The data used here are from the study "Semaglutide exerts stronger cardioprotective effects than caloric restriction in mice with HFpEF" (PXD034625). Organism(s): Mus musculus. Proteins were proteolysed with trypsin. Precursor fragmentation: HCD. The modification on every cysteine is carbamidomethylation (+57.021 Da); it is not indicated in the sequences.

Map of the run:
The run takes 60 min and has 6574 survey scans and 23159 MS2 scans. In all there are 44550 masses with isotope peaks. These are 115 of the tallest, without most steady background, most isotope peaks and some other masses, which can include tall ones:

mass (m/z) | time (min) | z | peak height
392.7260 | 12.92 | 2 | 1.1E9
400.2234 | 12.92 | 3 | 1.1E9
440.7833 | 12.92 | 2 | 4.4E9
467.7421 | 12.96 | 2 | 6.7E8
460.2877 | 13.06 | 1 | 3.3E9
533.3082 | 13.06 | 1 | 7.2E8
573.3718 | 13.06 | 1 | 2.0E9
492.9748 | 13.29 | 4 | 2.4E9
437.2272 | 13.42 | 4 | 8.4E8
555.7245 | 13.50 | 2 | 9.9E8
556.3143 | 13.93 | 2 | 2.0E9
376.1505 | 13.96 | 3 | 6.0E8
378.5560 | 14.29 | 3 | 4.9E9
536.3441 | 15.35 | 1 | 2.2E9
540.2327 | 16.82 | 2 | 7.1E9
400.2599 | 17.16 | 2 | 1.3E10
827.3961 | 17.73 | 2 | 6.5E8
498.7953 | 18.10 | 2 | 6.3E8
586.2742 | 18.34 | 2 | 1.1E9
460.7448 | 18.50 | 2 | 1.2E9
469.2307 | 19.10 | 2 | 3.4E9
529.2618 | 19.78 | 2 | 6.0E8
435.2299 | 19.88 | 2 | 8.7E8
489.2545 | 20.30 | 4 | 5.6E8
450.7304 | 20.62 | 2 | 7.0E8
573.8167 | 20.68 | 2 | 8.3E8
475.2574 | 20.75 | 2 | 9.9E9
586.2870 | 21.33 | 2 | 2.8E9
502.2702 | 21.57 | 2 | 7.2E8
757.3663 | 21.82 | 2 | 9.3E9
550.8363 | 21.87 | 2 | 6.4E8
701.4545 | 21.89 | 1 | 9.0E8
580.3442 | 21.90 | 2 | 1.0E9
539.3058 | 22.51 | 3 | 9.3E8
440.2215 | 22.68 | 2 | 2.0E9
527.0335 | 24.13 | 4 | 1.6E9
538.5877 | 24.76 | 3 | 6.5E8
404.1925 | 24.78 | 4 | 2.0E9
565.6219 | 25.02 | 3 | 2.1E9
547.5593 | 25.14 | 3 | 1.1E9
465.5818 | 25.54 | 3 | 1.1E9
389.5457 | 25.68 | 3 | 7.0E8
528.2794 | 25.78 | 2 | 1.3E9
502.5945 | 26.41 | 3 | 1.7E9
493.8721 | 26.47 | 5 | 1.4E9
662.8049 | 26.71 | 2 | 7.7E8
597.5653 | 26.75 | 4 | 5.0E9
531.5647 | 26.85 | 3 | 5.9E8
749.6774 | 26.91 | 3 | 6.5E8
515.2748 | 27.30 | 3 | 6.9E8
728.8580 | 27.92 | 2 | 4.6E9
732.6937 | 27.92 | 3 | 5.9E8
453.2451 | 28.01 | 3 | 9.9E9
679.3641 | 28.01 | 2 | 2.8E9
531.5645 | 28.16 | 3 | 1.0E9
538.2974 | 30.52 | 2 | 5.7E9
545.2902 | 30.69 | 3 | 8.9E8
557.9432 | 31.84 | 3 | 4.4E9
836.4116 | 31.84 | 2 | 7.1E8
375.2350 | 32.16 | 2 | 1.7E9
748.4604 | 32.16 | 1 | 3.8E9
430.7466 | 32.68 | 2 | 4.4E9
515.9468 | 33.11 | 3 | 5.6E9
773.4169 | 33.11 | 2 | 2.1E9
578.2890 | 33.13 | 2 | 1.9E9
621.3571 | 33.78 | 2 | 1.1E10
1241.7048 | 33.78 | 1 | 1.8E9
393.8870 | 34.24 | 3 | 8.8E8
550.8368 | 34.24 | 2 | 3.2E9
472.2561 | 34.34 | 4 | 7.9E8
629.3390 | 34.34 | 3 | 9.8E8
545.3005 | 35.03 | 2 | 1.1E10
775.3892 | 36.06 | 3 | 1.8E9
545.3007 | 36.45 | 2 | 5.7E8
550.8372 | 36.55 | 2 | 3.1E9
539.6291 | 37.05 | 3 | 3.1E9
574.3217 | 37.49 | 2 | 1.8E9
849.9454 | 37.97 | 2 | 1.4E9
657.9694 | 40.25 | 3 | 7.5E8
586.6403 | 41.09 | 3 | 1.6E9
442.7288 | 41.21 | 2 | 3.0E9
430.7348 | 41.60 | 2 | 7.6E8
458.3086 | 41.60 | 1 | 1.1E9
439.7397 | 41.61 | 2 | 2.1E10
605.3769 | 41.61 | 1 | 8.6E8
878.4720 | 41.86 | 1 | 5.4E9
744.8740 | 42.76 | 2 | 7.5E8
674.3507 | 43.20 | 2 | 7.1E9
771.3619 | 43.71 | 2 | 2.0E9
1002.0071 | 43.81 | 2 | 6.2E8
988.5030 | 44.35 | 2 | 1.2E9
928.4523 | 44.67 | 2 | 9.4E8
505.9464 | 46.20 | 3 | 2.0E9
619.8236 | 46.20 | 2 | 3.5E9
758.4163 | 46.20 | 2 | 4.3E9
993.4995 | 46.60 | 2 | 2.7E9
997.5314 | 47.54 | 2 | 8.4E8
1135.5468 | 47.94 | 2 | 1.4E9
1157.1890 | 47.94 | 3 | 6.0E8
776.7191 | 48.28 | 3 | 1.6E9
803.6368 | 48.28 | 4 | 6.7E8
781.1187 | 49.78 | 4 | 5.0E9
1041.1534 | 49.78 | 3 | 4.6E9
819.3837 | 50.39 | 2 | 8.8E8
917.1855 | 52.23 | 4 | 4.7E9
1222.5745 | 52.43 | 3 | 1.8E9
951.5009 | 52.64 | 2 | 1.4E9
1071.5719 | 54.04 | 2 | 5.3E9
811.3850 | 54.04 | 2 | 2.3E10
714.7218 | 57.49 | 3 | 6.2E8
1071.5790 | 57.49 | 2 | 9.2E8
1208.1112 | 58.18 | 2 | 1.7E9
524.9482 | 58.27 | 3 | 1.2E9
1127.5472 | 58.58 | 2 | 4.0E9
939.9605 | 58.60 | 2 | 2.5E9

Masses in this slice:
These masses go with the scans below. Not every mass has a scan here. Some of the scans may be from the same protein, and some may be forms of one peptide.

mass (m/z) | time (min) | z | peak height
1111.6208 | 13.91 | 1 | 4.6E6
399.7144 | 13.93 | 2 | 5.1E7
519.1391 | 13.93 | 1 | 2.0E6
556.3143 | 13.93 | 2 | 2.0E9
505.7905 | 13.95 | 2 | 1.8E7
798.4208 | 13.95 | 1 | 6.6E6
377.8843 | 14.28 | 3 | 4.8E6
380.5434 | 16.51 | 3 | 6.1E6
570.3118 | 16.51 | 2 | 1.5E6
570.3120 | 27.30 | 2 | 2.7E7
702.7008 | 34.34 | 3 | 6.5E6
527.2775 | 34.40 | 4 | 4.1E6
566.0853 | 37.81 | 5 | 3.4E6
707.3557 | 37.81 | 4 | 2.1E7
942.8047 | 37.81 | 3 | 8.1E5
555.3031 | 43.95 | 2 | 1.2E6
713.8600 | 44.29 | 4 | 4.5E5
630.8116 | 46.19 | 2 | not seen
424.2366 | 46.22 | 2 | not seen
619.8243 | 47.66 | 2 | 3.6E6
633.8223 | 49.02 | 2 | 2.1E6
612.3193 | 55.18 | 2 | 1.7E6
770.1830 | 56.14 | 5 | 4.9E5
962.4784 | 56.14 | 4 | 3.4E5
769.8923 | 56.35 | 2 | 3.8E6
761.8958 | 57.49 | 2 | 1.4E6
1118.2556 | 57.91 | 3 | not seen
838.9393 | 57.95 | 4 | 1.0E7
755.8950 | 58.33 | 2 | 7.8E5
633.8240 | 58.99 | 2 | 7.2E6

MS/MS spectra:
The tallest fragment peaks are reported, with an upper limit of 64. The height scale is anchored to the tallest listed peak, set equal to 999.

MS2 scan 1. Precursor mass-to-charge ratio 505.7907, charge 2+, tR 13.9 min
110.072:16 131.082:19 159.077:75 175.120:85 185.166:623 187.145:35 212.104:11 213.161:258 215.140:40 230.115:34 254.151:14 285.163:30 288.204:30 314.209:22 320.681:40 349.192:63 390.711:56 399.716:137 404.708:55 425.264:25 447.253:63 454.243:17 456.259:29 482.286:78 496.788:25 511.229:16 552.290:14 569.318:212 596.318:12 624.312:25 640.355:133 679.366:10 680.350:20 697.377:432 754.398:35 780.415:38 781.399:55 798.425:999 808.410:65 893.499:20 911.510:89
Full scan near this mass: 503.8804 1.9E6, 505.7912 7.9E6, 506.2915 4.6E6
Ion assignments: Imm-H = 110.072, internal TG-CO = 131.082, internal TG = 159.077, y1+ = 175.120, a2+ = 185.166, internal LT-CO = 187.145, internal TGA-H2O = 212.104, b2+ = 213.161, internal LT = 215.140, internal TGA = 230.115, y5++ = 285.163, y2+ = 288.204, b3+ = 314.209, y6++ = 320.681, y7++ = 349.192, y8-H2O++ = 390.711, y8++ = 399.716, y3+ = 425.264, y9-H2O++ = 447.253, y9++ = 456.259, y4+ = 482.286, precursor-H2O++ = 496.788, y5-NH3+ = 552.290, y5+ = 569.318, y6+ = 640.355, y7-H2O+ = 679.366, y7-NH3+ = 680.350, y7+ = 697.377, y8-H2O+ = 780.415, y8-NH3+ = 781.399, y8+ = 798.425, y9-H2O+ = 893.499, y9+ = 911.510
Peptide matches:
* VLTGASGHLR, probability 99%
Protein: Complement C3 (C3, P01027)

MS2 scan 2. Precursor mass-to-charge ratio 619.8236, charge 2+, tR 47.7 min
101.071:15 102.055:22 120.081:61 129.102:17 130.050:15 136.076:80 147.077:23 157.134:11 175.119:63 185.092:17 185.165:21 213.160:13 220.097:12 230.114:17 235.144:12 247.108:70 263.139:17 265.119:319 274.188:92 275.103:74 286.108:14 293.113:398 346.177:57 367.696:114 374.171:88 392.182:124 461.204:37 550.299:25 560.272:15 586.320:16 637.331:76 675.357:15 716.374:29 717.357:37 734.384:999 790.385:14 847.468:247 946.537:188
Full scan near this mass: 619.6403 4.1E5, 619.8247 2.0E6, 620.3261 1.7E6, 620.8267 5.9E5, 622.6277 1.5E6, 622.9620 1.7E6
Ion assignments: a1+ = 102.055, Imm-F = 120.081, Imm-Y = 136.076, y1+ = 175.119, internal PS = 185.092, internal VL-CO = 185.165, internal VL = 213.160, internal YV-CO = 235.144, internal YV = 263.139, a2+ = 265.119, y2+ = 274.188, b2-H2O+ = 275.103, b2+ = 293.113, y6++ = 367.696, b3-H2O+ = 374.171, b3+ = 392.182, internal PSFE = 461.204, y4+ = 550.299, internal PSFEV = 560.272, y5+ = 637.331, y6-H2O+ = 716.374, y6-NH3+ = 717.357, y6+ = 734.384, y7+ = 847.468, y8+ = 946.537
Peptide matches:
* EYVLPSFEVR, probability 99%
Protein: Complement C3 (C3, P01027)

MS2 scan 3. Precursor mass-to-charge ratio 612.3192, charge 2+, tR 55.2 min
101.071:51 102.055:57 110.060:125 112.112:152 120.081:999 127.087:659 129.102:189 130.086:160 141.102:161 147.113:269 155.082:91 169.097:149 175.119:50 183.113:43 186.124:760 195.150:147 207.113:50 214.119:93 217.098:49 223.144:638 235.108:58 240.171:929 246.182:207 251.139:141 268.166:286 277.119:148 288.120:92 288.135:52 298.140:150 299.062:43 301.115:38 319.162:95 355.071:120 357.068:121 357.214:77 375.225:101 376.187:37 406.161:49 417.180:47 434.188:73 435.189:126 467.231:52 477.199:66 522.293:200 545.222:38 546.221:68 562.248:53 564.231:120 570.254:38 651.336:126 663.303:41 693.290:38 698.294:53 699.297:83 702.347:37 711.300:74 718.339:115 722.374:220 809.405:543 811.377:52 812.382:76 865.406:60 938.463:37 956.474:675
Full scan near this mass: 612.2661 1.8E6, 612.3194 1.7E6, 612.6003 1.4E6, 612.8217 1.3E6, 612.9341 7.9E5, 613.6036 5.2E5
Ion assignments: Imm-Q = 101.071, Imm-E = 102.055, Imm-F = 120.081, a1+ = 127.087, y1-H2O+ = 129.102, y1-NH3+ = 130.086, y1+ = 147.113, b1+ = 155.082, internal FS-CO = 207.113, internal FS-H2O = 217.098, internal FS = 235.108, a2+ = 240.171, y2+ = 246.182, b2-NH3+ = 251.139, b2+ = 268.166, internal EF = 277.119, internal SAE = 288.120, y3-H2O+ = 357.214, y3+ = 375.225, internal FEV = 376.187, internal EFE = 406.161, internal FSAE = 435.189, internal AEFE = 477.199, y4+ = 522.293, y5+ = 651.336, b6+ = 702.347, y6+ = 722.374, y7+ = 809.405, y8-H2O+ = 938.463, y8+ = 956.474
Peptide matches:
* [+26.0157]-QIFSAEFEVK, probability 85%
* something else, probability 15%
Protein: Complement C3 (C3, P01027)

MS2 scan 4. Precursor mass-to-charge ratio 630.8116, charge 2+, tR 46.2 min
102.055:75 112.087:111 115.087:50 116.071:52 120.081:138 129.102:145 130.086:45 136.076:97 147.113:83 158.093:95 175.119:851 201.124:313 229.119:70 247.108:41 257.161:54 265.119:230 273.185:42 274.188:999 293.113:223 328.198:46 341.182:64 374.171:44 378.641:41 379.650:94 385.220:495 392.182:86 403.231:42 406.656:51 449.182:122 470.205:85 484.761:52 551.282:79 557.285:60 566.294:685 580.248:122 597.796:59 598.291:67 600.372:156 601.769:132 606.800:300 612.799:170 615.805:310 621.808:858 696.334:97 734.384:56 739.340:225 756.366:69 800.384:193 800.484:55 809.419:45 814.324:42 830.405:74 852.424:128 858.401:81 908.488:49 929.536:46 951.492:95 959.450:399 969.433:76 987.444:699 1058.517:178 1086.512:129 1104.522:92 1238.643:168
Ion assignments: none
Peptide matches: no confident match

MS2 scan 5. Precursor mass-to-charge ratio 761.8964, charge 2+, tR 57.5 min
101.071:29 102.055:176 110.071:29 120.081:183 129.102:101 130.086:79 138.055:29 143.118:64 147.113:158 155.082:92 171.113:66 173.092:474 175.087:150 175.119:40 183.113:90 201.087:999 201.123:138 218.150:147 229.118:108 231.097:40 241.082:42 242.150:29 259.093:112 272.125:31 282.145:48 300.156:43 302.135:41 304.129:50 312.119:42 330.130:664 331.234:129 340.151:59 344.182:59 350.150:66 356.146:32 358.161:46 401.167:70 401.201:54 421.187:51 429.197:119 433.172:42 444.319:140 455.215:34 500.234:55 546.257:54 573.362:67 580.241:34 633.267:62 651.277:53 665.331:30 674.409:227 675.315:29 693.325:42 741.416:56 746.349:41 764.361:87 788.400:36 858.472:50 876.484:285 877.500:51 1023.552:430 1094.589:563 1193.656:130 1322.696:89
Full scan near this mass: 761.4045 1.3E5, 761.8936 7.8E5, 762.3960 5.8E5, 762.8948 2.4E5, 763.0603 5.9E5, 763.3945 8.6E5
Ion assignments: Imm-E = 102.055, Imm-F = 120.081, y1-H2O+ = 129.102, y1-NH3+ = 130.086, internal VA-CO = 143.118, y1+ = 147.113, internal VA = 171.113, a2+ = 173.092, b2+ = 201.087, y2-NH3+ = 201.123, y2+ = 218.150, internal EV = 229.118, internal TE = 231.097, internal EE-H2O = 241.082, internal EE = 259.093, internal EVA-H2O = 282.145, internal EVA = 300.156, a3+ = 302.135, internal W[+15.9949]T = 304.129, b3-H2O+ = 312.119, b3+ = 330.130, y3+ = 331.234, internal EEV-H2O = 340.151, internal TEL = 344.182, internal FW[+15.9949] = 350.150, internal EEV = 358.161, a4+ = 401.201, internal AFW[+15.9949] = 421.187, b4+ = 429.197, internal W[+15.9949]TE = 433.172, y4+ = 444.319, b5+ = 500.234, internal W[+15.9949]TEL = 546.257, y5+ = 573.362, internal FW[+15.9949]TE = 580.241, y6+ = 674.409, y7-H2O+ = 858.472, y7+ = 876.484, y8+ = 1023.552, y9+ = 1094.589, y10+ = 1193.656, y11+ = 1322.696
Peptide matches:
* AEEVAFW[+15.9949]TELLAK, probability 90%
Protein: Carboxylesterase 1C (Ces1c, P23953)

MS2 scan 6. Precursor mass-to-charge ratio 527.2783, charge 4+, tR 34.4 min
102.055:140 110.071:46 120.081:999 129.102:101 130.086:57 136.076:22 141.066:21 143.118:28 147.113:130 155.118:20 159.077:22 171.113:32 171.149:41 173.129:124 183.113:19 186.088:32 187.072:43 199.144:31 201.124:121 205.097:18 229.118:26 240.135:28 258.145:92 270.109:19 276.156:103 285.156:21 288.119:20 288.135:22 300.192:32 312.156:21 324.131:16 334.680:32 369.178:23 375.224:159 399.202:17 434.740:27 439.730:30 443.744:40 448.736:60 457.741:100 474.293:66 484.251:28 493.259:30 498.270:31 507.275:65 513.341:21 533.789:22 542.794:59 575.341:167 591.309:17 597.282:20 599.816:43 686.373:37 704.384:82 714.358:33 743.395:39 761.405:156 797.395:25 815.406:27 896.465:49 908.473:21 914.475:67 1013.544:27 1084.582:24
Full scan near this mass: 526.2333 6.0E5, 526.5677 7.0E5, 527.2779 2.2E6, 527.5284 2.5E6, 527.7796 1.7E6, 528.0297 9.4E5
Ion assignments: a1+ = 102.055, Imm-H = 110.071, Imm-F = 120.081, y1-H2O+ = 129.102, y1-NH3+ = 130.086, Imm-Y = 136.076, internal VA-CO = 143.118, y1+ = 147.113, a2+ = 159.077, internal VA = 171.113, internal VV-CO = 171.149, internal VT-CO = 173.129, internal VT-H2O = 183.113, internal AN = 186.088, b2+ = 187.072, internal VV = 199.144, internal VT = 201.124, internal FG = 205.097, internal VE = 229.118, y2-H2O+ = 258.145, internal GET-H2O = 270.109, y2+ = 276.156, internal VAN = 285.156, internal GET = 288.119, internal VTV = 300.192, b3+ = 324.131, y3+ = 375.224, b7-H2O++ = 399.202, b8-H2O++ = 448.736, b8++ = 457.741, y4+ = 474.293, b9-H2O++ = 498.270, b9++ = 507.275, b10-H2O++ = 533.789, b10++ = 542.794, y5+ = 575.341, b5-H2O+ = 597.282, b11++ = 599.816, y6-H2O+ = 686.373, y6+ = 704.384, b6+ = 714.358, y7-H2O+ = 743.395, y7+ = 761.405, b7-H2O+ = 797.395, b7+ = 815.406, b8-H2O+ = 896.465, y8+ = 908.473, b8+ = 914.475, b9+ = 1013.544, b10+ = 1084.582
Peptide matches:
* EGHKYVTVVANFGETVVEK, probability 99%
Protein: Complement C3 (C3, P01027)

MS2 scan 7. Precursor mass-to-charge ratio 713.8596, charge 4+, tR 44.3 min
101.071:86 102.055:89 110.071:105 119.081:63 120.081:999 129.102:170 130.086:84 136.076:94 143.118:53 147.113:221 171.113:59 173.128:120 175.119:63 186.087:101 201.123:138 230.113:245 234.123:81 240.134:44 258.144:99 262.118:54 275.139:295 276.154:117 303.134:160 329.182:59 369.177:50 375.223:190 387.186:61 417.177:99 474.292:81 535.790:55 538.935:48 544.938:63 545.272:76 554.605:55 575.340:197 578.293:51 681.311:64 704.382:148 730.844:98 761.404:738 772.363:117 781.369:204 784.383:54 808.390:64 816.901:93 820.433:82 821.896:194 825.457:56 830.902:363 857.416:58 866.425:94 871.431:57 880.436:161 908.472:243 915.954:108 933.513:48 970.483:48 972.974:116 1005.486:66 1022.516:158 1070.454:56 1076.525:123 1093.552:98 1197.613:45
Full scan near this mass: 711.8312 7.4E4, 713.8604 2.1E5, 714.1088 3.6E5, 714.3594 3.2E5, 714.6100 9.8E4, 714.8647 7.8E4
Against scan 6, the neutral mass is about 746.33 Da heavier. Recurring here: that scan's y1+, y2+, y3+, y4+, y5+, y6+, y7+ and y8+. Moved by the same mass, divided by the ion's charge: that scan's b3+ to 1070.454 (b9+ here), b8++ to 830.902 (b14++ here), b9++ to 880.436 (b15++ here), b10++ to 915.954 (b16++ here), b11++ to 972.974 (b17++ here).
Ion assignments: Imm-E = 102.055, Imm-H = 110.071, Imm-F = 120.081, y1-H2O+ = 129.102, y1-NH3+ = 130.086, Imm-Y = 136.076, internal VA-CO = 143.118, y1+ = 147.113, internal VA = 171.113, internal VT-CO = 173.128, internal AN = 186.087, internal VT = 201.123, internal FN-CO = 234.123, y2-H2O+ = 258.144, internal FN = 262.118, a2+ = 275.139, y2+ = 276.154, b2+ = 303.134, y3+ = 375.223, internal GETV = 387.186, b3+ = 417.177, y4+ = 474.292, y5+ = 575.340, b11++ = 681.311, y6+ = 704.382, b12++ = 730.844, y7+ = 761.404, b13-H2O++ = 772.363, b13++ = 781.369, b14-H2O++ = 821.896, b14++ = 830.902, b15-H2O++ = 871.431, b15++ = 880.436, y8+ = 908.472, b16++ = 915.954, b17++ = 972.974, y9-NH3+ = 1005.486, y9+ = 1022.516, b9+ = 1070.454, y10-NH3+ = 1076.525, y10+ = 1093.552
Peptide matches:
* [+26.0157]-EFNSDKEGHKYVTVVANFGETVVEK, probability 85%
* something else, probability 15%
Protein: Complement C3 (C3, P01027)

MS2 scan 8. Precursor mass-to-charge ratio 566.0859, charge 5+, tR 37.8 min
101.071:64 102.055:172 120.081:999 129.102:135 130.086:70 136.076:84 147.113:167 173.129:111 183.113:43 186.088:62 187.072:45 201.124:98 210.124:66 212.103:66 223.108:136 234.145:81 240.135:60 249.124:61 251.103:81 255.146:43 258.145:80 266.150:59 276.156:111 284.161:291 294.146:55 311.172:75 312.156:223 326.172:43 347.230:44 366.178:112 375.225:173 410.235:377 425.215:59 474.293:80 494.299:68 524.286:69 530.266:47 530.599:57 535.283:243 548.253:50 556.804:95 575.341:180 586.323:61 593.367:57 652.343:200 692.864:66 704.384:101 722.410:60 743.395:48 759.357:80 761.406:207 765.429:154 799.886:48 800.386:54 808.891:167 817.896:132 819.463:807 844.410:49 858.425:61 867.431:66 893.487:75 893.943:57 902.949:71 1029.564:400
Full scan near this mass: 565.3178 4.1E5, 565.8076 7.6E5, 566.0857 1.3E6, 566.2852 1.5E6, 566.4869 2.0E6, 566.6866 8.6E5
Against scan 7, this peptide measures about 26.02 Da lighter. The peaks in common include scan 7's y1+, y2+, y3+, y4+, y5+, y6+ and y7+. Moved by the same mass, divided by the ion's charge: scan 7's b14++ to 817.896, b15++ to 867.431, b16++ to 902.949.
Ion assignments: a1+ = 102.055, Imm-F = 120.081, y1-H2O+ = 129.102, y1-NH3+ = 130.086, Imm-Y = 136.076, y1+ = 147.113, a2+ = 249.124, y2-H2O+ = 258.145, y2+ = 276.156, y3+ = 375.225, y4+ = 474.293, y5+ = 575.341, y6+ = 704.384, y7-H2O+ = 743.395, b13-H2O++ = 759.357, y7+ = 761.406, b14-H2O++ = 808.891, b14++ = 817.896, b15-H2O++ = 858.425, b15++ = 867.431, b16-H2O++ = 893.943, b16++ = 902.949
Peptide matches:
* EFNSDKEGHKYVTVVANFGETVVEK, probability 90%
Protein: Complement C3 (C3, P01027)

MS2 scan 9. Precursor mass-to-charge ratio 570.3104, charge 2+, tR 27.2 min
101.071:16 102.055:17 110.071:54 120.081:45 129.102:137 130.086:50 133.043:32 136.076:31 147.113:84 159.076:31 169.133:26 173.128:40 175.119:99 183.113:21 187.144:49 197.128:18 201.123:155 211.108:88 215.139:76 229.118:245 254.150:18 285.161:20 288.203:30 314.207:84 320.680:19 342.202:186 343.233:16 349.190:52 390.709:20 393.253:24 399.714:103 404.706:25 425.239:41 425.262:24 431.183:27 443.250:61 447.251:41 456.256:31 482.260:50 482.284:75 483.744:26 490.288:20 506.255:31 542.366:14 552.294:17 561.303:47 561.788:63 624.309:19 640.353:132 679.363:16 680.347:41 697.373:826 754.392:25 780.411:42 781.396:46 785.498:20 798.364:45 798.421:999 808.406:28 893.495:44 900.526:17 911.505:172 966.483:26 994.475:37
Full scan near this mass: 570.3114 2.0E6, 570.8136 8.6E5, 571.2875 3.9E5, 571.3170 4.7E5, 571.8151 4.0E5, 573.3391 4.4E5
Compared with scan 1, this peptide measures about 129.04 Da heavier. Shared peaks include scan 1's y6+, y6++, y7+, y7++, y8+, y8++, y9+ and y9++. Moved by the same mass: scan 1's b2+ to 342.202 (b3+ here), b3+ to 443.250 (b4+ here).
Ion assignments: a1+ = 102.055, Imm-H = 110.071, internal TG = 159.076, y1+ = 175.119, internal LT-CO = 187.144, internal LT-H2O = 197.128, a2+ = 201.123, b2-H2O+ = 211.108, internal LT = 215.139, b2+ = 229.118, y5++ = 285.161, y2+ = 288.203, a3+ = 314.207, y6++ = 320.680, b3+ = 342.202, y7++ = 349.190, y8-H2O++ = 390.709, y8++ = 399.714, b4-H2O+ = 425.239, y3+ = 425.262, b4+ = 443.250, y9-H2O++ = 447.251, y9++ = 456.256, b5-H2O+ = 482.260, y4+ = 482.284, y5-NH3+ = 552.294, precursor-H2O++ = 561.303, y6+ = 640.353, y7-H2O+ = 679.363, y7-NH3+ = 680.347, y7+ = 697.373, y8-H2O+ = 780.411, y8-NH3+ = 781.396, y8+ = 798.421, y9-H2O+ = 893.495, y9+ = 911.505
Peptide matches:
* [+27.9949]-TVLTGASGHLR, probability 80%
* T[+27.9949]VLTGASGHLR, probability 5%
* something else, probability 15%
The fragments leave the site open.
Protein: Complement C3 (C3, P01027)

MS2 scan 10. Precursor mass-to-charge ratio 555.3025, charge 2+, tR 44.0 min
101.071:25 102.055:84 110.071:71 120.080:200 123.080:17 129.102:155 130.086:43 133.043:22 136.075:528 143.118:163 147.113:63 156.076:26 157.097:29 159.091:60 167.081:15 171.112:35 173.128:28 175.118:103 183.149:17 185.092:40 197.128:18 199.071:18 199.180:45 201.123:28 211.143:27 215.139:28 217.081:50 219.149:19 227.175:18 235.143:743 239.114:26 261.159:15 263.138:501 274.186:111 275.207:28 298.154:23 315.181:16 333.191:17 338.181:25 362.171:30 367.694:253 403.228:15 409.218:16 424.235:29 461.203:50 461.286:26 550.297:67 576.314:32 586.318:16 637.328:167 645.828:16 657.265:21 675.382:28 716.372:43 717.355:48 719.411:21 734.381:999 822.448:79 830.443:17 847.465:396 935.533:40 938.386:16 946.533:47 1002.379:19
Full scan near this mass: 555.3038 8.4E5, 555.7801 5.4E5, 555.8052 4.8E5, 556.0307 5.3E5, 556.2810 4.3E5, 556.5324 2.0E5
Compared with scan 2, the neutral mass is about 129.04 Da lighter. Recurring here: that scan's y1+, y2+, y4+, y5+, y6+, y6++, y7+ and y8+. Shifted by that mass: that scan's b3+ to 263.138 (b2+ here).
Ion assignments: Imm-E = 102.055, Imm-F = 120.080, Imm-Y = 136.075, internal PS-CO = 157.097, internal PS-H2O = 167.081, y1+ = 175.118, internal LP-CO = 183.149, internal PS = 185.092, internal LP = 211.143, a2+ = 235.143, b2+ = 263.138, y2+ = 274.186, y6++ = 367.694, y3+ = 403.228, y7++ = 424.235, internal PSFE = 461.203, y4+ = 550.297, y5+ = 637.328, y6-H2O+ = 716.372, y6-NH3+ = 717.355, y6+ = 734.381, y7-NH3+ = 830.443, y7+ = 847.465, y8+ = 946.533
Peptide matches:
* YVLPSFEVR, probability 99%
Protein: Complement C3 (C3, P01027)

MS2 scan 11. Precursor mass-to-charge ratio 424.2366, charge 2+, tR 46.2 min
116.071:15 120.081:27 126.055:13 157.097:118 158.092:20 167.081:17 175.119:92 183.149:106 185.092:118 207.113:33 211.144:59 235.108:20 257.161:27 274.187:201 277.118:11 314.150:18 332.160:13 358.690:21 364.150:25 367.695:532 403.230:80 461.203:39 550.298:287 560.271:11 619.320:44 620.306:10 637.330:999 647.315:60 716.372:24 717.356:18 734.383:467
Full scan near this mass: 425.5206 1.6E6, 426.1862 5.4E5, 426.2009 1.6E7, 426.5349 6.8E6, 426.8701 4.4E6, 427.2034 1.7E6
Compared with scan 10, the neutral mass is about 262.13 Da lighter. Shared peaks include scan 10's y1+, y2+, y3+, y4+, y5+, y6+ and y6++.
Ion assignments: Imm-F = 120.081, internal PS-CO = 157.097, y1-NH3+ = 158.092, internal PS-H2O = 167.081, y1+ = 175.119, a2+ = 183.149, internal PS = 185.092, internal SF-CO = 207.113, b2+ = 211.144, internal SF = 235.108, y2-NH3+ = 257.161, y2+ = 274.187, internal FE = 277.118, internal PSF-H2O = 314.150, internal PSF = 332.160, y6-H2O++ = 358.690, internal SFE = 364.150, y6++ = 367.695, y3+ = 403.230, internal PSFE = 461.203, y4+ = 550.298, internal PSFEV = 560.271, y5-H2O+ = 619.320, y5-NH3+ = 620.306, y5+ = 637.330, y6-H2O+ = 716.372, y6-NH3+ = 717.356, y6+ = 734.383
Peptide matches:
* LPSFEVR, probability 99%
Protein: Complement C3 (C3, P01027)

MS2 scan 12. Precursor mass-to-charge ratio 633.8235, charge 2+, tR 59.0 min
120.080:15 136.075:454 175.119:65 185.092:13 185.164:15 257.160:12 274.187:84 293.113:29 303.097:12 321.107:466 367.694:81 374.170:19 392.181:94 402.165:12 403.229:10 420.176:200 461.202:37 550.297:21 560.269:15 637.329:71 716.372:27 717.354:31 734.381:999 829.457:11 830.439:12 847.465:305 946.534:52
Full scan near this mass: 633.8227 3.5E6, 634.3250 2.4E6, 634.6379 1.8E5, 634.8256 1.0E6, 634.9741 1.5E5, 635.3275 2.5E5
Against scan 2, this peptide measures about 28.00 Da heavier. The peaks in common include that scan's y1+, y2+, y4+, y5+, y6+, y6++, y7+ and y8+. Moved by the same mass: that scan's b2+ to 321.107, b3+ to 420.176.
Ion assignments: Imm-F = 120.080, Imm-Y = 136.075, y1+ = 175.119, internal PS = 185.092, y2-NH3+ = 257.160, y2+ = 274.187, a2+ = 293.113, b2-H2O+ = 303.097, b2+ = 321.107, y6++ = 367.694, a3+ = 392.181, b3-H2O+ = 402.165, y3+ = 403.229, b3+ = 420.176, internal PSFE = 461.202, y4+ = 550.297, internal PSFEV = 560.269, y5+ = 637.329, y6-H2O+ = 716.372, y6+ = 734.381, y7-H2O+ = 829.457, y7-NH3+ = 830.439, y7+ = 847.465, y8+ = 946.534
Peptide matches:
* [+27.9949]-EYVLPSFEVR, probability 90%
Protein: Complement C3 (C3, P01027)

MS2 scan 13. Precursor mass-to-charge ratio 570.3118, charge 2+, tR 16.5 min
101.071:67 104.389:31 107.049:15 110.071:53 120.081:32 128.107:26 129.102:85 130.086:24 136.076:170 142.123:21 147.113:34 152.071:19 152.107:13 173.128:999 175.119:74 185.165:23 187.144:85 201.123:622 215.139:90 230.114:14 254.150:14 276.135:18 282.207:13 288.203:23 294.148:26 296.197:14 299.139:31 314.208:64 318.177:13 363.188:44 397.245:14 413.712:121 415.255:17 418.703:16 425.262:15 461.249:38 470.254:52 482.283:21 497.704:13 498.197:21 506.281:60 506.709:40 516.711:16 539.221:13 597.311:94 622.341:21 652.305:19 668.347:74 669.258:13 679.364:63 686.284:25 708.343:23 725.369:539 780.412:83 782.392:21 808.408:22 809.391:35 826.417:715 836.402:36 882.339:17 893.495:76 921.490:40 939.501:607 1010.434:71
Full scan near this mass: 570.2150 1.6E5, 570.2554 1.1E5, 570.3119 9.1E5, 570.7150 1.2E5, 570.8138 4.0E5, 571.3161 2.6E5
Compared with scan 1, this peptide measures about 129.04 Da heavier. Recurring here: that scan's y1+, y2+, y3+ and y4+. Moved by the same mass, divided by the ion's charge: that scan's y7+ to 826.417 (y8+ here), y7++ to 413.712 (y8++ here).
Ion assignments: Imm-H = 110.071, a2+ = 173.128, y1+ = 175.119, internal LT-CO = 187.144, b2+ = 201.123, internal LT = 215.139, internal TGA = 230.114, y2+ = 288.203, b3-H2O+ = 296.197, b3+ = 314.208, y7++ = 363.188, b4-H2O+ = 397.245, y8++ = 413.712, b4+ = 415.255, y3+ = 425.262, y9-H2O++ = 461.249, y9++ = 470.254, y4+ = 482.283, y5+ = 597.311, y6+ = 668.347, y7-NH3+ = 708.343, y7+ = 725.369, y8-H2O+ = 808.408, y8-NH3+ = 809.391, y8+ = 826.417, y9-H2O+ = 921.490, y9+ = 939.501
Peptide matches:
* TVLTGAS[+27.9949]GHLR, probability 90%
Protein: Complement C3 (C3, P01027)

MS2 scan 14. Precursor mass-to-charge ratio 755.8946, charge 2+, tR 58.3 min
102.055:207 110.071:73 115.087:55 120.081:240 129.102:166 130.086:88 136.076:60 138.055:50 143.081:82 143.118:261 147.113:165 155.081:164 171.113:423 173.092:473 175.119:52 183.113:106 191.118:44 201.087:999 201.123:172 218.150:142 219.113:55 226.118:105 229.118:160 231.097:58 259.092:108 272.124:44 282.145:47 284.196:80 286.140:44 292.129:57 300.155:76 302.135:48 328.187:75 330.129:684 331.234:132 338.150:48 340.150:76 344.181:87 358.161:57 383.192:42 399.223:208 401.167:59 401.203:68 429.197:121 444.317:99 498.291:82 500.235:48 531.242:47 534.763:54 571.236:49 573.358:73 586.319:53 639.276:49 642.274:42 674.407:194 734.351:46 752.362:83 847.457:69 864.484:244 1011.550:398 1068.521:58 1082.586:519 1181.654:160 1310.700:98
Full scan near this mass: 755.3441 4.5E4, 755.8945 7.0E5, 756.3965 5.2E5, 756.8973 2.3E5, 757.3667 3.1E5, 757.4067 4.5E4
Compared with scan 5, the neutral mass is about 12.00 Da lighter. Recurring here: that scan's b4+, b5+, y1+, y2+, y3+, y4+, y5+ and y6+. Shifted by that mass: scan 5's y7+ to 864.484, y8+ to 1011.550, y9+ to 1082.586, y10+ to 1181.654, y11+ to 1310.700.
Ion assignments: Imm-E = 102.055, Imm-F = 120.081, y1-H2O+ = 129.102, y1-NH3+ = 130.086, internal VA-CO = 143.118, y1+ = 147.113, internal VA = 171.113, a2+ = 173.092, internal AF-CO = 191.118, b2+ = 201.087, y2-NH3+ = 201.123, y2+ = 218.150, internal AF = 219.113, internal EV = 229.118, internal TE = 231.097, internal EE = 259.092, internal EVA-H2O = 282.145, internal W[+3.9949]T = 292.129, internal EVA = 300.155, a3+ = 302.135, b3+ = 330.129, y3+ = 331.234, internal FW[+3.9949] = 338.150, internal EEV-H2O = 340.150, internal TEL = 344.181, internal EEV = 358.161, a4+ = 401.203, b4+ = 429.197, y4+ = 444.317, b5+ = 500.235, y5+ = 573.358, y6+ = 674.407, y7-NH3+ = 847.457, y7+ = 864.484, y8+ = 1011.550, y9+ = 1082.586, y10+ = 1181.654, y11+ = 1310.700
Peptide matches:
* AEEVAFW[+3.9949]TELLAK, probability 90%
Protein: Carboxylesterase 1C (Ces1c, P23953)

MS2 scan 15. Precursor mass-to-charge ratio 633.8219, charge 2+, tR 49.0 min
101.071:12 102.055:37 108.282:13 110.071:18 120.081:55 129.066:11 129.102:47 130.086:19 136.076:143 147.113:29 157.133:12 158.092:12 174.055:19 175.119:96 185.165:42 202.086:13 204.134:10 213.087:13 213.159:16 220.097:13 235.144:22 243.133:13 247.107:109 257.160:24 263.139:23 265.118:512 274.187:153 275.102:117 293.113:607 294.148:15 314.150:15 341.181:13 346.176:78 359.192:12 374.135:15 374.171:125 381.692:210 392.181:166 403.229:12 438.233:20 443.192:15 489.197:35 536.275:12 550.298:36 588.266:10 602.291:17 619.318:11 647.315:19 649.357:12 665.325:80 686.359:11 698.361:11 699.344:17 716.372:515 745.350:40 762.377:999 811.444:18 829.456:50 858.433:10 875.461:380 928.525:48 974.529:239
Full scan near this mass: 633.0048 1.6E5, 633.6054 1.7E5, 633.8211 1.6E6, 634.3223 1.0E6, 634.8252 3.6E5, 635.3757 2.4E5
Same precursor as scan 12, but 10 min earlier. A modification may sit on another residue here, which would move the fragments between the two sites. The peaks in common include scan 12's y1+, y2+, y3+ and y4+.
Ion assignments: a1+ = 102.055, Imm-F = 120.081, Imm-Y = 136.076, y1-NH3+ = 158.092, y1+ = 175.119, internal VL-CO = 185.165, internal PS[+27.9949] = 213.087, internal VL = 213.159, internal YV-CO = 235.144, y2-NH3+ = 257.160, internal YV = 263.139, a2+ = 265.118, y2+ = 274.187, b2-H2O+ = 275.102, b2+ = 293.113, b3-H2O+ = 374.171, y6++ = 381.692, b3+ = 392.181, y3+ = 403.229, y7++ = 438.233, internal PS[+27.9949]FE = 489.197, y4+ = 550.298, internal PS[+27.9949]FEV = 588.266, y5-H2O+ = 647.315, y5+ = 665.325, y6-NH3+ = 745.350, y6+ = 762.377, y7-NH3+ = 858.433, y7+ = 875.461, y8+ = 974.529
Peptide matches:
* EYVLPS[+27.9949]FEVR, probability 90%
Protein: Complement C3 (C3, P01027)

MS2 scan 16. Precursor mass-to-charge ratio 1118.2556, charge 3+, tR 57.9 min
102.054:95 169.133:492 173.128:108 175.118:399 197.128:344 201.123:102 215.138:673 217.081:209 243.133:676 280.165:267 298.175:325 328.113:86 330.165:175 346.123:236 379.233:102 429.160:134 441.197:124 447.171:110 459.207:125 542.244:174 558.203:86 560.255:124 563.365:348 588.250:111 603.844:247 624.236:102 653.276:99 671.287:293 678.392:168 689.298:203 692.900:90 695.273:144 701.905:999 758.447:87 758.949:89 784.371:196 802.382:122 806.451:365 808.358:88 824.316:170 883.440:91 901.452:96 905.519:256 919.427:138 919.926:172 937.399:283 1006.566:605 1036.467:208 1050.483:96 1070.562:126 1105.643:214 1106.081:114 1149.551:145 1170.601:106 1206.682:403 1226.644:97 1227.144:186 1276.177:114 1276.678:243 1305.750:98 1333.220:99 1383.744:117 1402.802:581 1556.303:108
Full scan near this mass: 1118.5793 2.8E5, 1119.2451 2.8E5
Ion assignments: Imm-E = 102.054, internal PV-CO = 169.133, internal VT-CO = 173.128, y1+ = 175.118, internal PV = 197.128, internal VT = 201.123, a2+ = 215.138, internal ES = 217.081, b2+ = 243.133, internal PVT-H2O = 280.165, internal PVT = 298.175, internal ESE-H2O = 328.113, b3+ = 330.165, internal ESE = 346.123, b4-H2O+ = 441.197, internal SEET = 447.171, b4+ = 459.207, a5+ = 560.255, y4+ = 563.365, b5+ = 588.250, y10++ = 603.844, b6-H2O+ = 671.287, y5+ = 678.392, b6+ = 689.298, y12-H2O++ = 692.900, y12++ = 701.905, y13++ = 758.447, y13++ iso1 = 758.949, b7-H2O+ = 784.371, b7+ = 802.382, y6+ = 806.451, b8-H2O+ = 883.440, b8+ = 901.452, y7+ = 905.519, b17++ = 919.427, b17++ iso1 = 919.926, y8+ = 1006.566, y9+ = 1105.643, y10+ = 1206.682, y22++ = 1226.644, y22++ iso1 = 1227.144, y23++ = 1276.177, y23++ iso1 = 1276.678, y11+ = 1305.750, y12+ = 1402.802
Peptide matches:
* LESEETIVLEAHDAQGDIPVTVTVQDFLKR, probability 90%
Protein: Complement C3 (C3, P01027)

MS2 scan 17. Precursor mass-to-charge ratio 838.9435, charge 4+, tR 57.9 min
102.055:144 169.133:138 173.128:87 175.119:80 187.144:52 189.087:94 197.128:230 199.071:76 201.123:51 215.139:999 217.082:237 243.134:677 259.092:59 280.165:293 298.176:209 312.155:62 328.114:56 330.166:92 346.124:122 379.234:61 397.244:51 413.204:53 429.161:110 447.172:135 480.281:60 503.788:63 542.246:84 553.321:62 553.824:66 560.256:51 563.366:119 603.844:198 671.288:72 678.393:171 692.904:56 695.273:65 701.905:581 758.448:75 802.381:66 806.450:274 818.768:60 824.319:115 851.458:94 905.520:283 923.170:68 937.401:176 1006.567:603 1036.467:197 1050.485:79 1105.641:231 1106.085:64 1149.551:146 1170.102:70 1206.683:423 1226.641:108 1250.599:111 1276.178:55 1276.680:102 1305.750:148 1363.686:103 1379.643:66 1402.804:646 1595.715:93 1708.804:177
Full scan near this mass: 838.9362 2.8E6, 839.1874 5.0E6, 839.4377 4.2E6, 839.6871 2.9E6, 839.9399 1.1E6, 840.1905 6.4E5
Same neutral mass as scan 16, at another charge and at about the same time. Recurring here: scan 16's y10+, y10++, y11+, y12+, y12++, y13++, y22++ and y23++.
Ion assignments: Imm-E = 102.055, internal PV-CO = 169.133, internal VT-CO = 173.128, y1+ = 175.119, internal ES-CO = 189.087, internal PV = 197.128, internal ES-H2O = 199.071, internal VT = 201.123, a2+ = 215.139, internal ES = 217.082, b2+ = 243.134, internal EE = 259.092, internal PVT-H2O = 280.165, internal PVT = 298.176, b3-H2O+ = 312.155, internal ESE-H2O = 328.114, b3+ = 330.166, internal ESE = 346.124, internal PVTV = 397.244, internal SEET = 447.172, y8++ = 503.788, y9++ = 553.321, y9++ iso1 = 553.824, y4+ = 563.366, y10++ = 603.844, b6-H2O+ = 671.288, y5+ = 678.393, y12-H2O++ = 692.904, y12++ = 701.905, y13++ = 758.448, b7+ = 802.381, y6+ = 806.450, y7+ = 905.520, y8+ = 1006.567, y9+ = 1105.641, y21++ = 1170.102, y10+ = 1206.683, y22++ = 1226.641, y23++ = 1276.178, y23++ iso1 = 1276.680, y11+ = 1305.750, y12+ = 1402.804
Peptide matches:
* LESEETIVLEAHDAQGDIPVTVTVQDFLKR, probability 85%
* something else, probability 15%
Protein: Complement C3 (C3, P01027)

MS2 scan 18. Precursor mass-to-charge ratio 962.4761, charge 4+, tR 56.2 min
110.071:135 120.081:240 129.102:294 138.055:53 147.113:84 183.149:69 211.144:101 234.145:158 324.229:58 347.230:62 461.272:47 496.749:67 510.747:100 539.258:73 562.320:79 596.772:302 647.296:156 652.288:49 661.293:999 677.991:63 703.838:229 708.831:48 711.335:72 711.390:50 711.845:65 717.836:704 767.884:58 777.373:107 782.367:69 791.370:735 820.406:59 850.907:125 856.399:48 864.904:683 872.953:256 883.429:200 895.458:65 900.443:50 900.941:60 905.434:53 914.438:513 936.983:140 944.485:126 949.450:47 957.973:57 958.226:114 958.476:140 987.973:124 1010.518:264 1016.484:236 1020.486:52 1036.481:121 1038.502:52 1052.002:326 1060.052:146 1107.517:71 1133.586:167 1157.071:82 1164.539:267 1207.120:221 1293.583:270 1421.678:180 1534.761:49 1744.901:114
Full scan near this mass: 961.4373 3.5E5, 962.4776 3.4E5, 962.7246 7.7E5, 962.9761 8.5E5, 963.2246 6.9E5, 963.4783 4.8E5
Ion assignments: Imm-H = 110.071, Imm-F = 120.081, y1-H2O+ = 129.102, y1+ = 147.113, internal PL-CO = 183.149, internal PL = 211.144, y2+ = 234.145, internal PLL = 324.229, y3+ = 347.230, y4+ = 461.272, b9++ = 510.747, b10++ = 539.258, y5+ = 562.320, b11++ = 596.772, y12++ = 647.296, b12-H2O++ = 652.288, b12++ = 661.293, b18+++ = 677.991, b13-H2O++ = 708.831, b13++ = 717.836, y14++ = 767.884, b14-H2O++ = 782.367, b14++ = 791.370, y7+ = 820.406, b15++ = 864.904, y16++ = 872.953, b8+ = 883.429, b16-H2O++ = 905.434, b16++ = 914.438, y18++ = 936.983, y8+ = 949.450, precursor-H2O++++ = 957.973, precursor-NH3++++ = 958.226, precursor-NH3++++ iso1 = 958.476, b17++ = 987.973, y19++ = 1010.518, b18++ = 1016.484, b9+ = 1020.486, y9+ = 1036.481, b19++ = 1052.002, y20++ = 1060.052, y10+ = 1107.517, y21++ = 1133.586, b21++ = 1157.071, y11+ = 1164.539, y22++ = 1207.120, y12+ = 1293.583, y13+ = 1421.678, y14+ = 1534.761, y16+ = 1744.901
Peptide matches:
* RPQTVEGDHGDEIFFVFGAPLLKEGASEEETNLSK, probability 99%
Protein: Carboxylesterase 1C (Ces1c, P23953)

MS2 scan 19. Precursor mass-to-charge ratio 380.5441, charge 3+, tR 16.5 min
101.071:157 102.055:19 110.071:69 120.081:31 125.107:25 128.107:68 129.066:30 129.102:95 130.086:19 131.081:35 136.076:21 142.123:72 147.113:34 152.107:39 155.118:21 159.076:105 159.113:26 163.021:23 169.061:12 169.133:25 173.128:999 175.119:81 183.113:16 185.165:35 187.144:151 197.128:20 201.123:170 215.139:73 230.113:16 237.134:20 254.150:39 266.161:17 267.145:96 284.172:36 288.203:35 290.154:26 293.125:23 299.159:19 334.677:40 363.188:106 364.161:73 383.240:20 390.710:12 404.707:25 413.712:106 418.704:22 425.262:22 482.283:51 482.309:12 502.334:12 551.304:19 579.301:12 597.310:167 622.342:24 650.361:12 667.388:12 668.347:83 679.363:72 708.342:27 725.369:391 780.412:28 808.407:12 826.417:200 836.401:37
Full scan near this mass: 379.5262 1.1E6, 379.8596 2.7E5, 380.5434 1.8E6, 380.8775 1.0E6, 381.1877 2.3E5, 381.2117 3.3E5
Same neutral mass as scan 13, at another charge and at about the same time. Recurring here: scan 13's y3+, y4+, y5+, y6+, y7+, y7++, y8+ and y8++.
Ion assignments: internal GA-CO = 101.071, Imm-H = 110.071, internal GA = 129.066, internal TG-CO = 131.081, internal TG = 159.076, a2+ = 173.128, y1+ = 175.119, b2-H2O+ = 183.113, internal LT-CO = 187.144, internal LT-H2O = 197.128, b2+ = 201.123, internal LT = 215.139, internal TGA = 230.113, y2+ = 288.203, y5-H2O++ = 290.154, y5++ = 299.159, y6++ = 334.677, y7++ = 363.188, y8-H2O++ = 404.707, y8++ = 413.712, y3+ = 425.262, y4+ = 482.283, y5-H2O+ = 579.301, y5+ = 597.310, y6+ = 668.347, y7-NH3+ = 708.342, y7+ = 725.369, y8-H2O+ = 808.407, y8+ = 826.417
Peptide matches:
* TVLTGAS[+27.9949]GHLR, probability 90%
Protein: Complement C3 (C3, P01027)

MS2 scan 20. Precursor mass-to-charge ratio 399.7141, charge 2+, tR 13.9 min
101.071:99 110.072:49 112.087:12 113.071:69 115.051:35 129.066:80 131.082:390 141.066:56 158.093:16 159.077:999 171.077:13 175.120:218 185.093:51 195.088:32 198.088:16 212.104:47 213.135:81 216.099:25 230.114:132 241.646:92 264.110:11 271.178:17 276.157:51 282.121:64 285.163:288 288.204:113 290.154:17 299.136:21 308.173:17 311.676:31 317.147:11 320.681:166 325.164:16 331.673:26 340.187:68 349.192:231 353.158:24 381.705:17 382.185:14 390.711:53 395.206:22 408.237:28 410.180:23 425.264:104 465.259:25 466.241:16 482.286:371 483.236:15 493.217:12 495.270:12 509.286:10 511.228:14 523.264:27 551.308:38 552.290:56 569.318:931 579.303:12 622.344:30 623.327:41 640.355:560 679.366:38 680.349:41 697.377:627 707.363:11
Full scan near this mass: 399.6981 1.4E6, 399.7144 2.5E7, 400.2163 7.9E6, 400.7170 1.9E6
Compared with scan 1, the neutral mass is about 212.15 Da lighter. The two peak together, so the shorter may have broken off the longer in the ion source. Recurring here: scan 1's y3+, y4+, y5+, y5++, y6+, y6++, y7+ and y7++.
Ion assignments: internal GA-CO = 101.071, Imm-H = 110.072, Imm-R-NH3 = 112.087, internal GA = 129.066, a2+ = 131.082, b2-H2O+ = 141.066, y1-NH3+ = 158.093, b2+ = 159.077, y1+ = 175.120, internal GH = 195.088, internal GAS-H2O = 198.088, b3-H2O+ = 212.104, internal GAS = 216.099, b3+ = 230.114, y4++ = 241.646, internal SGH-H2O = 264.110, y2-NH3+ = 271.178, y5-H2O++ = 276.157, internal SGH = 282.121, y5++ = 285.163, y2+ = 288.204, b4-H2O+ = 299.136, internal GHL = 308.173, y6-H2O++ = 311.676, b4+ = 317.147, y6++ = 320.681, y7-H2O++ = 340.187, y7++ = 349.192, internal ASGH = 353.158, precursor-H2O++ = 390.711, internal SGHL = 395.206, y3-NH3+ = 408.237, y3+ = 425.264, y4-NH3+ = 465.259, y4+ = 482.286, a6+ = 483.236, b6-H2O+ = 493.217, b6+ = 511.228, y5-H2O+ = 551.308, y5-NH3+ = 552.290, y5+ = 569.318, y6-H2O+ = 622.344, y6-NH3+ = 623.327, y6+ = 640.355, y7-H2O+ = 679.366, y7-NH3+ = 680.349, y7+ = 697.377
Peptide matches:
* TGASGHLR, probability 99%
Protein: Complement C3 (C3, P01027)

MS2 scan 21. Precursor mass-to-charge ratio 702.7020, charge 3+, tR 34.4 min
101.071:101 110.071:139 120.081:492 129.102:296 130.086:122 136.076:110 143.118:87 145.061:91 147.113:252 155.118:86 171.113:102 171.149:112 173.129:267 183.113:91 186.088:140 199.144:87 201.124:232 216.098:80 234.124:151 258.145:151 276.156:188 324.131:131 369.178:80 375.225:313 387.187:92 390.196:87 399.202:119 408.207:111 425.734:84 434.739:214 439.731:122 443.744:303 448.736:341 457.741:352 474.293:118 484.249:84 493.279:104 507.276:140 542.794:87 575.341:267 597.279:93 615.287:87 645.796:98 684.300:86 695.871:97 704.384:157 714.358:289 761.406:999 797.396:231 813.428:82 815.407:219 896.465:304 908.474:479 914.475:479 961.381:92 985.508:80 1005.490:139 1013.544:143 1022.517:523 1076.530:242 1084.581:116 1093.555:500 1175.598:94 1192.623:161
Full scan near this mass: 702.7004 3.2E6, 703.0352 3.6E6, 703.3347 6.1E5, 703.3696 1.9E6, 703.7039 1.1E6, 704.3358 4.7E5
Same neutral mass as scan 6, in a different charge state and at about the same time. The peaks in common include scan 6's y1+, y2+, y3+, y4+, y5+, y6+, y7+ and y8+.
Ion assignments: Imm-H = 110.071, Imm-F = 120.081, y1-H2O+ = 129.102, y1-NH3+ = 130.086, Imm-Y = 136.076, internal VA-CO = 143.118, y1+ = 147.113, internal VA = 171.113, internal VV-CO = 171.149, internal VT-CO = 173.129, internal VT-H2O = 183.113, internal AN = 186.088, internal VV = 199.144, internal VT = 201.124, y2-H2O+ = 258.145, y2+ = 276.156, b3+ = 324.131, y3+ = 375.225, internal GETV = 387.187, b7-H2O++ = 399.202, b7++ = 408.207, b8-H2O++ = 448.736, b8++ = 457.741, y4+ = 474.293, b9++ = 507.276, b10++ = 542.794, y5+ = 575.341, b5-H2O+ = 597.279, b5+ = 615.287, y6+ = 704.384, b6+ = 714.358, y7+ = 761.406, b7-H2O+ = 797.396, b7+ = 815.407, b8-H2O+ = 896.465, y8+ = 908.474, b8+ = 914.475, y9-NH3+ = 1005.490, b9+ = 1013.544, y9+ = 1022.517, y10-NH3+ = 1076.530, b10+ = 1084.581, y10+ = 1093.555, y11-NH3+ = 1175.598, y11+ = 1192.623
Peptide matches:
* EGHKYVTVVANFGETVVEK, probability 99%
Protein: Complement C3 (C3, P01027)

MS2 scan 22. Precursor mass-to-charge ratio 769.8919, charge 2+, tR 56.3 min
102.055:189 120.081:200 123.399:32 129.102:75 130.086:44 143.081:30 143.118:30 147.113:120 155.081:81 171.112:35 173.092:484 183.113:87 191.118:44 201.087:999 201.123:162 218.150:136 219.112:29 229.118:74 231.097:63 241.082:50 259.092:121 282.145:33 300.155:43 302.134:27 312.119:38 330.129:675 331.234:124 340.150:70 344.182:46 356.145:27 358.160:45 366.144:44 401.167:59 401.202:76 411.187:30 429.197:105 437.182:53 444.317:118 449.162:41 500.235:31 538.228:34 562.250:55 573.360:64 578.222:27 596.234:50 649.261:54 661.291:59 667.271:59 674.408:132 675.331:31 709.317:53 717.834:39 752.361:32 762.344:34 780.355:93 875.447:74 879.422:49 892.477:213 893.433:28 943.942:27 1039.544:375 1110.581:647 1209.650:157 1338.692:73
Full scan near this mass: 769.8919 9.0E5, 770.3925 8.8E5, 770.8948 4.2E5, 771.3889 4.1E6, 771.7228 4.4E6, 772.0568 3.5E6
Compared with scan 5, this peptide measures about 15.99 Da heavier. Shared peaks include that scan's b4+, b5+, y1+, y2+, y3+, y4+, y5+ and y6+. Moved by the same mass: scan 5's y7+ to 892.477, y8+ to 1039.544, y9+ to 1110.581, y10+ to 1209.650, y11+ to 1338.692.
Ion assignments: Imm-E = 102.055, Imm-F = 120.081, y1-H2O+ = 129.102, y1-NH3+ = 130.086, internal VA-CO = 143.118, y1+ = 147.113, internal VA = 171.112, a2+ = 173.092, internal AF-CO = 191.118, b2+ = 201.087, y2-NH3+ = 201.123, y2+ = 218.150, internal AF = 219.112, internal EV = 229.118, internal TE = 231.097, internal EE-H2O = 241.082, internal EE = 259.092, internal EVA-H2O = 282.145, internal EVA = 300.155, a3+ = 302.134, b3-H2O+ = 312.119, b3+ = 330.129, y3+ = 331.234, internal EEV-H2O = 340.150, internal TEL = 344.182, internal EEV = 358.160, internal FW[+31.9898] = 366.144, a4+ = 401.202, b4-H2O+ = 411.187, b4+ = 429.197, internal AFW[+31.9898] = 437.182, y4+ = 444.317, b5+ = 500.235, internal AFW[+31.9898]T = 538.228, internal W[+31.9898]TEL = 562.250, y5+ = 573.360, internal FW[+31.9898]TE = 596.234, y6+ = 674.408, y7-NH3+ = 875.447, y7+ = 892.477, y8+ = 1039.544, y9+ = 1110.581, y10+ = 1209.650, y11+ = 1338.692
Peptide matches:
* AEEVAFW[+31.9898]TELLAK, probability 90%
Protein: Carboxylesterase 1C (Ces1c, P23953)

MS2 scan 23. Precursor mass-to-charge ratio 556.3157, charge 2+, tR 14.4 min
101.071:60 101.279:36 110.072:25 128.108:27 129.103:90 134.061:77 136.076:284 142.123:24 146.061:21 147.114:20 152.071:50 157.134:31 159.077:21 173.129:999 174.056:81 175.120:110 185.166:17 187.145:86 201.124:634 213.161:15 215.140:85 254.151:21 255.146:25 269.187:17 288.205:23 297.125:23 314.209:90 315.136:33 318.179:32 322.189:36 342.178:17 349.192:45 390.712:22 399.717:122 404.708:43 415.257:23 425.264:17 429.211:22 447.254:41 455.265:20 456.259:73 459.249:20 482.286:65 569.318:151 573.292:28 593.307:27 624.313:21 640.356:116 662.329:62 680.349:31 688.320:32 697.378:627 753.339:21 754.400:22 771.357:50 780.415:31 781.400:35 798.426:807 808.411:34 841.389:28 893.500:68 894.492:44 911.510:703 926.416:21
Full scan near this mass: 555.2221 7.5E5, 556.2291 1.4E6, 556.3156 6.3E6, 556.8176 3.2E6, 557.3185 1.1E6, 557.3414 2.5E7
Against scan 13, the neutral mass is about 27.99 Da lighter. Shared peaks include scan 13's b2+, b3+, b4+, y1+, y2+, y3+ and y4+. Moved by the same mass, divided by the ion's charge: scan 13's y5+ to 569.318, y6+ to 640.356, y7+ to 697.378, y7++ to 349.192, y8+ to 798.426.
Ion assignments: Imm-H = 110.072, internal TG = 159.077, a2+ = 173.129, y1+ = 175.120, internal VL-CO = 185.166, internal LT-CO = 187.145, b2+ = 201.124, internal VL = 213.161, internal LT = 215.140, y2+ = 288.205, b3+ = 314.209, y7++ = 349.192, y8-H2O++ = 390.712, y8++ = 399.717, b4+ = 415.257, y3+ = 425.264, y9-H2O++ = 447.254, y9++ = 456.259, y4+ = 482.286, y5+ = 569.318, y6+ = 640.356, y7-NH3+ = 680.349, y7+ = 697.378, y8-H2O+ = 780.415, y8-NH3+ = 781.400, y8+ = 798.426, y9-H2O+ = 893.500, y9-NH3+ = 894.492, y9+ = 911.510
Peptide matches:
* TVLTGASGHLR, probability 99%
Protein: Complement C3 (C3, P01027)

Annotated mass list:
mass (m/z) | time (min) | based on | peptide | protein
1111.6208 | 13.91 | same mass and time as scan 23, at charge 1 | TVLTGASGHLR | C3
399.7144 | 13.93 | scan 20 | TGASGHLR | C3
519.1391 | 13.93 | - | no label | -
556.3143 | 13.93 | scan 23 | TVLTGASGHLR | C3
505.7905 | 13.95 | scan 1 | VLTGASGHLR | C3
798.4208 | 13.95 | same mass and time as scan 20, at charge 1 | TGASGHLR | C3
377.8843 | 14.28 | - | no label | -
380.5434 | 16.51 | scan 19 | TVLTGAS[+27.9949]GHLR | C3
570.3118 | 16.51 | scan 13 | TVLTGAS[+27.9949]GHLR | C3
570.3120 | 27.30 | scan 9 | [+27.9949]-TVLTGASGHLR (site uncertain) | C3
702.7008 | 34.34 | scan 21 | EGHKYVTVVANFGETVVEK | C3
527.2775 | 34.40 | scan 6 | EGHKYVTVVANFGETVVEK | C3
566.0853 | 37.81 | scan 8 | EFNSDKEGHKYVTVVANFGETVVEK | C3
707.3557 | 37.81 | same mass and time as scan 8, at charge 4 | EFNSDKEGHKYVTVVANFGETVVEK | C3
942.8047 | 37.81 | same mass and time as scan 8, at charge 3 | EFNSDKEGHKYVTVVANFGETVVEK | C3
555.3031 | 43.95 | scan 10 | YVLPSFEVR | C3
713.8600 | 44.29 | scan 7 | [+26.0157]-EFNSDKEGHKYVTVVANFGETVVEK | C3
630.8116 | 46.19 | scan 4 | no label | -
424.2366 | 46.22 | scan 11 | LPSFEVR | C3
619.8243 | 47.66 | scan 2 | EYVLPSFEVR | C3
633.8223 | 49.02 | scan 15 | EYVLPS[+27.9949]FEVR | C3
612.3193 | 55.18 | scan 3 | [+26.0157]-QIFSAEFEVK | C3
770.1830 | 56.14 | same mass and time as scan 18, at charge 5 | RPQTVEGDHGDEIFFVFGAPLLKEGASEEETNLSK | Ces1c
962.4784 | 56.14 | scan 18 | RPQTVEGDHGDEIFFVFGAPLLKEGASEEETNLSK | Ces1c
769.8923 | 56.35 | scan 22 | AEEVAFW[+31.9898]TELLAK | Ces1c
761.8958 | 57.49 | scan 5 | AEEVAFW[+15.9949]TELLAK | Ces1c
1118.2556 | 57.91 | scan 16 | LESEETIVLEAHDAQGDIPVTVTVQDFLKR | C3
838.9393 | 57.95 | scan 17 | LESEETIVLEAHDAQGDIPVTVTVQDFLKR | C3
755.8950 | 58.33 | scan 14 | AEEVAFW[+3.9949]TELLAK | Ces1c
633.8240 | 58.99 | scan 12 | [+27.9949]-EYVLPSFEVR | C3

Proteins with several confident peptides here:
- Scans 1, 2, 3, 6, 7, 8, 9, 10, 11, 12, 13, 15, 16, 17, 19, 20, 21 and 23: 10 peptides of Complement C3 (C3, P01027). These scans cover residues 38-67, 75-85, 96-120 and 217-236 of its 1663 residues.
- Scans 5, 14, 18 and 22: 2 peptides of Carboxylesterase 1C (Ces1c, P23953). These scans cover residues 447-481 and 528-540 of its 554 residues.